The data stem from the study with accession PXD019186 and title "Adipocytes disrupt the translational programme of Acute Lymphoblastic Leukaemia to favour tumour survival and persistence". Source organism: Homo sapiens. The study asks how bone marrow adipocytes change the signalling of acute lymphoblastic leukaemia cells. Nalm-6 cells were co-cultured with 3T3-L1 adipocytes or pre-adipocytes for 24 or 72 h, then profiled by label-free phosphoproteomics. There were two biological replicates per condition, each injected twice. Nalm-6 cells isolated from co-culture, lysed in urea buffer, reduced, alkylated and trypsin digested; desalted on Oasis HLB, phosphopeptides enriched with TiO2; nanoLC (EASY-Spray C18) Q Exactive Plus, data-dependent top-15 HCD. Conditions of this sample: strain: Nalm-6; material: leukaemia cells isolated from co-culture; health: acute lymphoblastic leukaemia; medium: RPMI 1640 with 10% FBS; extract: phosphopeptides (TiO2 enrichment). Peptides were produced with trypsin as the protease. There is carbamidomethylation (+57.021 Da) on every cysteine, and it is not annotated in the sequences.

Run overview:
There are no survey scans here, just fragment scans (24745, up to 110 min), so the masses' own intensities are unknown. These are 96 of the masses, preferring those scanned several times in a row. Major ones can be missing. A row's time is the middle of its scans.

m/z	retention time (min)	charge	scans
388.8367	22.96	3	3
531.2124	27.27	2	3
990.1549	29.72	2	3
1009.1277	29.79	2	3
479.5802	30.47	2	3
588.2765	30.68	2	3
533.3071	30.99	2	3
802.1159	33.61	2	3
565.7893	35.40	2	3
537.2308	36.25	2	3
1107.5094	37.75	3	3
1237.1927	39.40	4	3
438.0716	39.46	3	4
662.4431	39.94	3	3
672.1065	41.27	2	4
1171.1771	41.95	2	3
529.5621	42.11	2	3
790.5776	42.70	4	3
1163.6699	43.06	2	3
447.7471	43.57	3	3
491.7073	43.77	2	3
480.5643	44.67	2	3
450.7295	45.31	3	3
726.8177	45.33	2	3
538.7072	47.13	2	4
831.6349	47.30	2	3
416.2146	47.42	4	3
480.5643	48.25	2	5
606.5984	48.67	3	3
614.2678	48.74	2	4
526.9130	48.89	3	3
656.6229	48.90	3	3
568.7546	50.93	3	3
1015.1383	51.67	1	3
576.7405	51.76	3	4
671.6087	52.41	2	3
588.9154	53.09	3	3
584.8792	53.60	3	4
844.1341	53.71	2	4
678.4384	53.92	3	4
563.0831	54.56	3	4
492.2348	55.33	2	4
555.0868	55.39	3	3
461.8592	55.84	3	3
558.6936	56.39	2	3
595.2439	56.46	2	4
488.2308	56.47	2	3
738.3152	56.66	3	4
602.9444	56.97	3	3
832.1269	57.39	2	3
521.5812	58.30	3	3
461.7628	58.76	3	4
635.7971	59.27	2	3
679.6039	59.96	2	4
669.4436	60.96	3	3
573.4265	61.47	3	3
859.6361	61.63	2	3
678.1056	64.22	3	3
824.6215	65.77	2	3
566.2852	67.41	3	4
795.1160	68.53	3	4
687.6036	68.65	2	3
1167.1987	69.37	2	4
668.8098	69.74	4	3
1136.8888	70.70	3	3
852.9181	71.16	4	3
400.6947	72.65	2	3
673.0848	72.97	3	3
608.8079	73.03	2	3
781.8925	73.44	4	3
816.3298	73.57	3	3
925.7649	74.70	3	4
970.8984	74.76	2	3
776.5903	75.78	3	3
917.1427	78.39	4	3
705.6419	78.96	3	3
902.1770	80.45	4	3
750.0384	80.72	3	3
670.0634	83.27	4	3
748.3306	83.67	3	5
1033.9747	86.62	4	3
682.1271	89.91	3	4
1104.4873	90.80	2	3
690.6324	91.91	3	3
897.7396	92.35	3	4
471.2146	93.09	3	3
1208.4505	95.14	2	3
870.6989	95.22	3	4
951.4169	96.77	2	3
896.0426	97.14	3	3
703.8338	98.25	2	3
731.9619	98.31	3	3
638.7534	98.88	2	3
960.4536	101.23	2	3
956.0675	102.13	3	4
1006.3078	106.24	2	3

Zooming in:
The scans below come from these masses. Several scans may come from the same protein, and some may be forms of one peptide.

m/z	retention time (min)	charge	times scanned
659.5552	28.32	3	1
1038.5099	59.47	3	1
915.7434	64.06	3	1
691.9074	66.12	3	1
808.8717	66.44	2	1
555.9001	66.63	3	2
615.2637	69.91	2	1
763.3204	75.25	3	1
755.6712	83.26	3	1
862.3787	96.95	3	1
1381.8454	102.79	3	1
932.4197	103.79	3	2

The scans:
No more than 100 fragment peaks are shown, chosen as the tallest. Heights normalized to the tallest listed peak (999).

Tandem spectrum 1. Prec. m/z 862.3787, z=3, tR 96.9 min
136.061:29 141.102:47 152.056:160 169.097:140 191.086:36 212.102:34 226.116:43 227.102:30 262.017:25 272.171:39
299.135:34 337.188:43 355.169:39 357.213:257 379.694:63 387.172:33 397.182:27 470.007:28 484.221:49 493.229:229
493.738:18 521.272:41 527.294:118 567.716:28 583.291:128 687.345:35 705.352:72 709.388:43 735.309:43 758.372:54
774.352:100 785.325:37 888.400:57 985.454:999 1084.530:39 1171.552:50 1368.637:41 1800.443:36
Fragment assignments: [(272.171, "y2 +PR"), (527.294, "y5 +PAS"), (774.352, "y7 +SC"), (888.400, "y8 +N"), (985.454, "y9 +P"), (493.229, "y9^2"), (1084.530, "y10 +V"), (1171.552, "y11 +S"), (387.172, "b4-H3PO4"), (484.221, "b5-H3PO4"), (583.291, "b6-H3PO4"), (191.086, "a2"), (141.102, "int(PA-CO)"), (169.097, "int(PA)"), (212.102, "int(PN)"), (299.135, "int(PNS)")]
Proposed sequence: SMVS(ph)PVPS(ph)PTGTISVPNSCPASPR
Reliability: possible
Runners-up: S(ph)MVSPVPS(ph)PTGTISVPNSCPASPR, unlikely; SMVS(ph)PVPSPTGT(ph)ISVPNSCPASPR, unlikely; SMVS(ph)PVPSPT(ph)GTISVPNSCPASPR, unlikely
The peaks do not settle the modification site.

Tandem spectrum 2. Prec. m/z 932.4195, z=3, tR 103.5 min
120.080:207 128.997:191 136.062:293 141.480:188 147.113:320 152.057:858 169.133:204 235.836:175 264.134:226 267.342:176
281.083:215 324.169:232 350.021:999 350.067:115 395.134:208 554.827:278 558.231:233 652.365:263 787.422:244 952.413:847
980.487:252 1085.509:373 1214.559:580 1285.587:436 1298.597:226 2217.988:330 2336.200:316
Fragment assignments: [(147.113, "y1 +K"), (652.365, "y5"), (1085.509, "y8 +SWC"), (1214.559, "y9 +E"), (1285.587, "y10 +A"), (558.231, "b5"), (952.413, "b9"), (169.133, "a2")]
Proposed sequence: VPS(ph)PPPPAEMSSGPVAESWCYTQIK
Reliability: likely

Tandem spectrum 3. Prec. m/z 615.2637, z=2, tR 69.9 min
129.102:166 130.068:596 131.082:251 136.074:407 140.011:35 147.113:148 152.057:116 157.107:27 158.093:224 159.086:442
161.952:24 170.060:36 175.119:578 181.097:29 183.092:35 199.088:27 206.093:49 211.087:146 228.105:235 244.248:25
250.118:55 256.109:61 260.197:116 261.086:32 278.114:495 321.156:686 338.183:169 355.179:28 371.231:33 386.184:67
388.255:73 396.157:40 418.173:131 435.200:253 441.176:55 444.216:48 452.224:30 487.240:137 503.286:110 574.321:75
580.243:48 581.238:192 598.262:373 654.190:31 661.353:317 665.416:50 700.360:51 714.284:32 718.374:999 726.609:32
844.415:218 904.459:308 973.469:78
Fragment assignments: [(147.113, "y1 +K"), (260.197, "y2 +L"), (388.255, "y3 +Q"), (503.286, "y4 +D"), (574.321, "y5 +A"), (661.353, "y6 +S"), (718.374, "y7 +G"), (904.459, "y8 +W"), (129.102, "y1-H2O"), (371.231, "y3-NH3"), (700.360, "y7-H2O"), (444.216, "y8-NH3^2"), (973.469, "y9-H3PO4"), (487.240, "y9-H3PO4^2"), (131.082, "a2")]
Proposed sequence: SAS(ph)WGSADQLK
Reliability: probable

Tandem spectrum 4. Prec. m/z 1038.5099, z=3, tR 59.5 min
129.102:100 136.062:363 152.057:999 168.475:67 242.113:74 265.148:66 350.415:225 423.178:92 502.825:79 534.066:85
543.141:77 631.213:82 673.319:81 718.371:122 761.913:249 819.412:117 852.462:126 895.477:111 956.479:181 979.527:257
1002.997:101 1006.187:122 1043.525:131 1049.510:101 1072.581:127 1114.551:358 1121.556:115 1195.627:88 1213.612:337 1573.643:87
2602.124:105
Fragment assignments: [(718.371, "y6"), (819.412, "y7 +T"), (956.479, "y8 +H"), (1114.551, "y10 +AS"), (1213.612, "y11 +V"), (761.913, "y14^2 +PVI"), (129.102, "y1-H2O"), (895.477, "y17-H3PO4^2"), (979.527, "y19-H3PO4^2"), (242.113, "b3-H2O")]
Proposed sequence: STAQQELDGKPAS(ph)PTPVIVASHTANKEEK
Reliability: possible
Runners-up: STAQQELDGKPASPT(ph)PVIVASHTANKEEK, unlikely
The peaks do not settle the modification site.

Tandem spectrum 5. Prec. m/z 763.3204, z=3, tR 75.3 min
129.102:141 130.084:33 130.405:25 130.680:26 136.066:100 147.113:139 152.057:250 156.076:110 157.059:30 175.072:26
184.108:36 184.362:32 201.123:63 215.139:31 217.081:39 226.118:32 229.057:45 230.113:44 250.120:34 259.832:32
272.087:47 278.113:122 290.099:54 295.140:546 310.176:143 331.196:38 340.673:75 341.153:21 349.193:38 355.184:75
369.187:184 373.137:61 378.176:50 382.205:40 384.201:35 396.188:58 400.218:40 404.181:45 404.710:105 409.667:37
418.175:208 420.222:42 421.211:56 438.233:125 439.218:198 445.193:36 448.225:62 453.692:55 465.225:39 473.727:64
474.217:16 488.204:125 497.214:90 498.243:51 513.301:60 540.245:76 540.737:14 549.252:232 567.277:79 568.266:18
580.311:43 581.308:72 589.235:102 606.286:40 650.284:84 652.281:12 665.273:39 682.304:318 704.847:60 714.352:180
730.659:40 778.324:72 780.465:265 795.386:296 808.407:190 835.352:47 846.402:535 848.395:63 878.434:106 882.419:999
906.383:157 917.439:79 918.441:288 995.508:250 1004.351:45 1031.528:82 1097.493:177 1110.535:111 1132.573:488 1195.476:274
Fragment assignments: [(147.113, "y1 +K"), (310.176, "y2 +Y"), (438.233, "y3 +Q"), (567.277, "y4 +E"), (682.304, "y5 +D"), (795.386, "y6 +L"), (882.419, "y7 +S"), (995.508, "y8 +I"), (1110.535, "y9 +D"), (1004.351, "b9"), (129.102, "y1-H2O"), (130.084, "y1-NH3"), (420.222, "y3-H2O"), (421.211, "y3-NH3"), (665.273, "y5-NH3"), (384.201, "b4-H3PO4"), (498.243, "b5-H3PO4"), (290.099, "b5-NH3^2"), (778.324, "b7-H3PO4"), (835.352, "b8-H3PO4"), (418.175, "b8-H3PO4^2"), (906.383, "b9-H3PO4"), (453.692, "b9-H3PO4^2"), (497.214, "b10-H3PO4^2"), (1195.476, "b12-H3PO4"), (730.659, "precursor-H3PO4^3"), (373.137, "int(DEQ)"), (445.193, "int(SLDE)")]
Proposed sequence: RTGS(ph)NIS(ph)GASSDISLDEQYK
Reliability: likely
Runners-up: RT(ph)GSNIS(ph)GASSDISLDEQYK, unlikely
The peaks do not settle the modification site.

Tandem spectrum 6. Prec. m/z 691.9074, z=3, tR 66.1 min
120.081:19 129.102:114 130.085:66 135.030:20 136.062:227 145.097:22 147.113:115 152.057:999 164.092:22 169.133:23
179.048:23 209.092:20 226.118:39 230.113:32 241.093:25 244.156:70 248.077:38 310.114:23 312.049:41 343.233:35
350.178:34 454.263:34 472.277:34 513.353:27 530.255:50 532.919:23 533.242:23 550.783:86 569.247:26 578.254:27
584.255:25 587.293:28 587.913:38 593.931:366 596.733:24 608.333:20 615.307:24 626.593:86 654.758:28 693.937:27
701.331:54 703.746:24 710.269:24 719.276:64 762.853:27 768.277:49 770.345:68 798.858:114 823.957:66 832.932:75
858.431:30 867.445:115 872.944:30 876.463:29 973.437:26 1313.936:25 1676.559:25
Fragment assignments: [(147.113, "y1 +K"), (343.233, "y3 +PV"), (472.277, "y4 +E"), (587.293, "y5 +D"), (550.783, "y9^2"), (615.307, "y10^2 +E"), (701.331, "y12^2 +GD"), (129.102, "y1-H2O"), (130.085, "y1-NH3"), (454.263, "y4-H2O"), (241.093, "b4-H3PO4")]
Proposed sequence: GS(ph)GGS(ph)S(ph)GDELREDDEPVK
Reliability: probable

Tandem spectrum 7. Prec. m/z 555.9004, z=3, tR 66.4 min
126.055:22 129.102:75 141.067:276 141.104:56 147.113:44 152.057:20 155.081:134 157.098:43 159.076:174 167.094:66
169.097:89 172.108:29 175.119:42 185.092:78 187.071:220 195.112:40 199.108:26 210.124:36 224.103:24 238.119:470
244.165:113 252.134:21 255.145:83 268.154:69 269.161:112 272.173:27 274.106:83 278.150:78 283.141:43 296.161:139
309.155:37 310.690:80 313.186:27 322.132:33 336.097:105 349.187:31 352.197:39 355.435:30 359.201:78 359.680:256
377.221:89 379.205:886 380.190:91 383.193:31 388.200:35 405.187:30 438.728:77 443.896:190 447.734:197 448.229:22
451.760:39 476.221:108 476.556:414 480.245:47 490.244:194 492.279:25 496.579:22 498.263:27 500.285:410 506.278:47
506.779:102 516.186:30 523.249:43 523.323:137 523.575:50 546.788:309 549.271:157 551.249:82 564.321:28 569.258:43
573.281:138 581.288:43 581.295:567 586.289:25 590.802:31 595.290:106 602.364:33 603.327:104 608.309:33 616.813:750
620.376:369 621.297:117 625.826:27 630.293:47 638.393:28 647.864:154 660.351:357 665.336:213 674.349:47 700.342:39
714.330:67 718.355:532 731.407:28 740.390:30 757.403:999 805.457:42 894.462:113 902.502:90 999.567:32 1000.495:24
Fragment assignments: [(175.119, "y1 +R"), (272.173, "y2 +P"), (359.201, "y3 +S"), (490.244, "y4 +M"), (603.327, "y5 +L"), (660.351, "y6 +G"), (757.403, "y7 +P"), (379.205, "y7^2"), (894.462, "y8 +H"), (447.734, "y8^2"), (498.263, "y9^2 +T"), (546.788, "y10^2 +P"), (630.293, "y11^2 +S(ph)"), (714.330, "y13^2 +PA"), (476.556, "y13^3"), (336.097, "b3 +S(ph)AP"), (255.145, "y2-NH3"), (438.728, "y8-H2O^2"), (581.295, "y11-H3PO4^2"), (616.813, "y12-H3PO4^2"), (665.336, "y13-H3PO4^2"), (141.067, "b2-H3PO4"), (238.119, "b3-H3PO4"), (309.155, "b4-H3PO4"), (523.249, "precursor-H3PO4^3"), (155.081, "int(PG)"), (157.098, "int(SP-CO)"), (169.097, "int(AP)"), (185.092, "int(SP)"), (199.108, "int(PT)")]
Proposed sequence: S(ph)APAS(ph)PTHPGLMSPR
Reliability: confident

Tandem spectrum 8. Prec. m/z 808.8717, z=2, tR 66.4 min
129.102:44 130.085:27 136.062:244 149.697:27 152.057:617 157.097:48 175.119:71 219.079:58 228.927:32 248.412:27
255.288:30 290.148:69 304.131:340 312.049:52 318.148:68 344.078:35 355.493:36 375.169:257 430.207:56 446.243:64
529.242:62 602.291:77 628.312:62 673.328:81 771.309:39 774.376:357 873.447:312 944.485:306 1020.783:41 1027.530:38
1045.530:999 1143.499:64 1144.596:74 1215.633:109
Fragment assignments: [(175.119, "y1 +R"), (290.148, "y2 +D"), (771.309, "y7"), (1143.499, "y11"), (157.097, "b2 +GV"), (304.131, "b3 +M(ox)"), (375.169, "b4 +A"), (430.207, "y4-H3PO4"), (602.291, "y6-H3PO4"), (673.328, "y7-H3PO4"), (774.376, "y8-H3PO4"), (873.447, "y9-H3PO4"), (944.485, "y10-H3PO4"), (1045.530, "y11-H3PO4"), (1144.596, "y12-H3PO4"), (1215.633, "y13-H3PO4"), (628.312, "b7-H2O"), (129.102, "a2"), (219.079, "int(M(ox)A)"), (318.148, "int(VM(ox)A)")]
Proposed sequence: GVM(ox)AVTAVTATAAS(ph)DR
Reliability: probable
Runners-up: GVM(ox)AVTAVTAT(ph)AASDR, unlikely
The peaks do not settle the modification site.

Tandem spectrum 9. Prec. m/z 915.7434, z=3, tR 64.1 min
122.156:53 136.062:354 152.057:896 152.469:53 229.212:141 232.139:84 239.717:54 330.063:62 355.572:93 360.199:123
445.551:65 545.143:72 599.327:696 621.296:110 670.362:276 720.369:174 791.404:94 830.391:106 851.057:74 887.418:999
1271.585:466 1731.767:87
Fragment assignments: [(232.139, "y2 +GR"), (360.199, "y4 +GA"), (599.327, "y7 +PAA"), (670.362, "y8 +A"), (830.391, "y9 +C"), (887.418, "y10 +G"), (1271.585, "y16"), (621.296, "b8-H3PO4"), (720.369, "b9-H3PO4"), (791.404, "b10-H3PO4")]
Proposed sequence: SAAGS(ph)PPAVAAAGSGNGAGGGGGVGCAPAAGAGR
Reliability: likely
Runners-up: S(ph)AAGSPPAVAAAGSGNGAGGGGGVGCAPAAGAGR, unlikely
The peaks do not settle the modification site.

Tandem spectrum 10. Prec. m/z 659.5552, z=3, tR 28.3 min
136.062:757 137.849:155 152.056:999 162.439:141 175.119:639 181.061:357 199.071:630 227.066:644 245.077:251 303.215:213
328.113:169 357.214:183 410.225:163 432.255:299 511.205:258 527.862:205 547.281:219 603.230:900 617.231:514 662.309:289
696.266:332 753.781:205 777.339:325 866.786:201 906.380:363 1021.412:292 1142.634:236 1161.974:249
Fragment assignments: [(175.119, "y1 +R"), (303.215, "y2 +K"), (432.255, "y3 +E"), (547.281, "y4 +D"), (662.309, "y5 +D"), (777.339, "y6 +D"), (906.380, "y7 +E"), (1021.412, "y8 +D"), (511.205, "y8^2"), (866.786, "y14^2"), (245.077, "b2 +ED"), (603.230, "y10-H3PO4^2"), (696.266, "y12-H3PO4^2"), (227.066, "b2-H2O")]
Proposed sequence: EDENDAS(ph)DDEDDDEKR
Reliability: confident

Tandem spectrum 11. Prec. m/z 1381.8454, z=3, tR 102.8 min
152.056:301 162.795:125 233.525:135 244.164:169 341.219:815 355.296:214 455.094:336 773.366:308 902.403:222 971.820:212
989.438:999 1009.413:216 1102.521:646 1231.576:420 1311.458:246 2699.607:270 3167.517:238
Fragment assignments: [(244.164, "y2 +PK"), (341.219, "y3 +P"), (773.366, "y7"), (902.403, "y8 +E"), (989.438, "y9 +S"), (1102.521, "y10 +L"), (1231.576, "y11 +E"), (1311.458, "b12")]
Proposed sequence: GEGTHS(ph)EEEGFAMDEEDS(ph)DGELNTWELSEGTNCPPK
Reliability: unlikely
Runners-up: GEGT(ph)HSEEEGFAMDEEDS(ph)DGELNTWELSEGTNCPPK, unlikely; GEGTHS(ph)EEEGFAMDEEDSDGELNT(ph)WELSEGTNCPPK, unlikely
The peaks do not settle the modification site.

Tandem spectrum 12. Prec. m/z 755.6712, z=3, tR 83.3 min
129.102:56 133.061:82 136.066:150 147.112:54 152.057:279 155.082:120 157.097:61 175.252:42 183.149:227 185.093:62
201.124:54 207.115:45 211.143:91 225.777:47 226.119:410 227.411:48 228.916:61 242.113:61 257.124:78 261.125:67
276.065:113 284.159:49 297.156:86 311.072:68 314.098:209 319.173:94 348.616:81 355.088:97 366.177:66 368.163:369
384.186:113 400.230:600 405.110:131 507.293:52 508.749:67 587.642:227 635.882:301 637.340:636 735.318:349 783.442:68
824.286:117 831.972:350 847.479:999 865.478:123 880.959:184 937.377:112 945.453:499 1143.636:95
Fragment assignments: [(400.230, "y4"), (735.318, "y7 +PAS(ph)"), (368.163, "y7^2"), (945.453, "y9 +PL"), (508.749, "y10^2 +A"), (276.065, "b2 +DC"), (405.110, "b3 +E"), (824.286, "b6 +YQQ"), (937.377, "b7 +I"), (637.340, "y7-H3PO4"), (319.173, "y7-H3PO4^2"), (847.479, "y9-H3PO4"), (1143.636, "y13-H3PO4"), (155.082, "int(PG)"), (157.097, "int(SP-CO)"), (183.149, "int(PL-CO)"), (185.093, "int(SP)"), (201.124, "int(IS)"), (211.143, "int(PL)"), (226.119, "int(PGA)"), (242.113, "int(SPG)"), (257.124, "int(QQ)"), (297.156, "int(PGAA)"), (507.293, "int(PGAAPL)")]
Proposed sequence: DCEYQQISPGAAPLPAS(ph)PGAR
Reliability: probable

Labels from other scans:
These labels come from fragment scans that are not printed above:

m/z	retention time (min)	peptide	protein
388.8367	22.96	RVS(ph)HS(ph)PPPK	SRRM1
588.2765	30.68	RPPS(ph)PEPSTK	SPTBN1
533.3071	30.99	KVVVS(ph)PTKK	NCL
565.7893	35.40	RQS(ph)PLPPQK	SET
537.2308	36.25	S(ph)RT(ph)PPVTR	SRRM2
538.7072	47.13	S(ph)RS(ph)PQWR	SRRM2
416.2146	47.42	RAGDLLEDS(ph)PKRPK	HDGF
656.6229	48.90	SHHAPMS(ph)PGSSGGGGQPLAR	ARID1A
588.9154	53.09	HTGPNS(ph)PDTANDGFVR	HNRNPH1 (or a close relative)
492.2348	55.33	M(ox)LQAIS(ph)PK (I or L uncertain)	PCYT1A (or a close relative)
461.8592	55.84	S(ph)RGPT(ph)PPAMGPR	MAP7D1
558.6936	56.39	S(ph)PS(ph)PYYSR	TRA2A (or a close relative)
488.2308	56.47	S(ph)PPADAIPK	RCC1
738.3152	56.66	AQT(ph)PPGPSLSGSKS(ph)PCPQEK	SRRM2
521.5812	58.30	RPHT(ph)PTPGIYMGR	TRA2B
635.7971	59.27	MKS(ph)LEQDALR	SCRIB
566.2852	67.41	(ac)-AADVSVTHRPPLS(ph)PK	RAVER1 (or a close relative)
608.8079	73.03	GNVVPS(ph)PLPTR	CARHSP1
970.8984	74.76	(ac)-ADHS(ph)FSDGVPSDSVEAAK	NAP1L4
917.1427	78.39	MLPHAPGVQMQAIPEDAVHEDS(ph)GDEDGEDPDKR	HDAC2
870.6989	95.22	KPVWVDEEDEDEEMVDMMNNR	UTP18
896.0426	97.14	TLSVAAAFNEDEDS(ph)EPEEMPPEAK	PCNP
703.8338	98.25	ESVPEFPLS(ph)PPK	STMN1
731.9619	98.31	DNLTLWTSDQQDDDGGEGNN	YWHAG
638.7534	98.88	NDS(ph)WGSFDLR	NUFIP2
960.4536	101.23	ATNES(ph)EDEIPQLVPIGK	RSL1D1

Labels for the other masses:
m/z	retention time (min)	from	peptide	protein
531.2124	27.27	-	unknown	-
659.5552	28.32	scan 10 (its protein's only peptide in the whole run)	EDENDAS(ph)DDEDDDEKR	PAXBP1 (rests on one peptide)
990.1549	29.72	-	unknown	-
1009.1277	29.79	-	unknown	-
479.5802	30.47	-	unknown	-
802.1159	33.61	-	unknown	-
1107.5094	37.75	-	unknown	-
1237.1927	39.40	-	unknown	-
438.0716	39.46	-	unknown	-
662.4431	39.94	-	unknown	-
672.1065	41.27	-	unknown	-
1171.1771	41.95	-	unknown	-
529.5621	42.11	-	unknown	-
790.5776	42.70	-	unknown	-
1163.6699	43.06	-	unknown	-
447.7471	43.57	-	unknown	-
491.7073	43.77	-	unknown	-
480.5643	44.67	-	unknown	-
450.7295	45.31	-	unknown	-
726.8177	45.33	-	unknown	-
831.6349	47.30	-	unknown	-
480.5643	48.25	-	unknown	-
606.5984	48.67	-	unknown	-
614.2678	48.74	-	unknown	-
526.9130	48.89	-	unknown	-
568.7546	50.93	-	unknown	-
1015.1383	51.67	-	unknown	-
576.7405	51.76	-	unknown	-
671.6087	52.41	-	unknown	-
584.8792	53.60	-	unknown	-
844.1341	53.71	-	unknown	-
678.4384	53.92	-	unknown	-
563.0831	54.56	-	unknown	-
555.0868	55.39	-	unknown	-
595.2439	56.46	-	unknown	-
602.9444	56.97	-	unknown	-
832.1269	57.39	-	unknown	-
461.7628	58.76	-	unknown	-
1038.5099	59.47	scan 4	STAQQELDGKPAS(ph)PTPVIVASHTANKEEK (site uncertain)	COPB2
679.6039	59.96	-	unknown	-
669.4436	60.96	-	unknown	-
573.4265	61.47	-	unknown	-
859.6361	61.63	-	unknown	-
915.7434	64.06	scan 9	SAAGS(ph)PPAVAAAGSGNGAGGGGGVGCAPAAGAGR (site uncertain)	GLCCI1
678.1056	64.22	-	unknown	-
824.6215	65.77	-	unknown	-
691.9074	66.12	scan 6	GS(ph)GGS(ph)S(ph)GDELREDDEPVK	HDGFL2
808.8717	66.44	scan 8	GVM(ox)AVTAVTATAAS(ph)DR (site uncertain)	HDGFL2
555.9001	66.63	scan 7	S(ph)APAS(ph)PTHPGLMSPR	FOXK1
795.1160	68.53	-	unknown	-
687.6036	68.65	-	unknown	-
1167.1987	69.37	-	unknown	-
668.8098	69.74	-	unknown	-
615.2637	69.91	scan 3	SAS(ph)WGSADQLK	GLCCI1
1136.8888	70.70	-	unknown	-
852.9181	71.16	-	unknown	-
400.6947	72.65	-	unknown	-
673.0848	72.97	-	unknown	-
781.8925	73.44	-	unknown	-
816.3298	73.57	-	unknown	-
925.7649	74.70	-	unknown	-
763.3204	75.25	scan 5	RTGS(ph)NIS(ph)GASSDISLDEQYK (site uncertain)	OSBP
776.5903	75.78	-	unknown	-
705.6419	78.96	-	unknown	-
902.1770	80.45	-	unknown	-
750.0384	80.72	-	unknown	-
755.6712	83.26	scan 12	DCEYQQISPGAAPLPAS(ph)PGAR	ZDHHC18
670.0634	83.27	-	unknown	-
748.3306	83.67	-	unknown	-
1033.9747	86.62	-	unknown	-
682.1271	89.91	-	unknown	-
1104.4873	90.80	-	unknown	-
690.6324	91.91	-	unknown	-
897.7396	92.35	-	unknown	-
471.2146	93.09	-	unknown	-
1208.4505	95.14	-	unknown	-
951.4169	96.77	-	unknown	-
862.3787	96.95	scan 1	SMVS(ph)PVPS(ph)PTGTISVPNSCPASPR (only a guess)	FOXK1, if the peptide is right
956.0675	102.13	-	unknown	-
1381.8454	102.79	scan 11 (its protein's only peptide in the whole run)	GEGTHS(ph)EEEGFAMDEEDS(ph)DGELNTWELSEGTNCPPK (only a guess)	COPRS, if the peptide is right (rests on one peptide)
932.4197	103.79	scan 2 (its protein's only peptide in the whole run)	VPS(ph)PPPPAEMSSGPVAESWCYTQIK (uncertain)	SPOP, if the peptide is right (rests on one peptide)
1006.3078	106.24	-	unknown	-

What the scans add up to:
- Scans 3 and 9: 2 peptides of Glucocorticoid-induced transcript 1 protein (GLCCI1, Q86VQ1). These scans cover residues 26-59 and 221-231 of its 547 residues.
- Scans 6 and 8: 2 peptides of Hepatoma-derived growth factor-related protein 2 (HDGFL2, Q7Z4V5). These scans cover residues 124-139 and 365-382 of its 671 residues.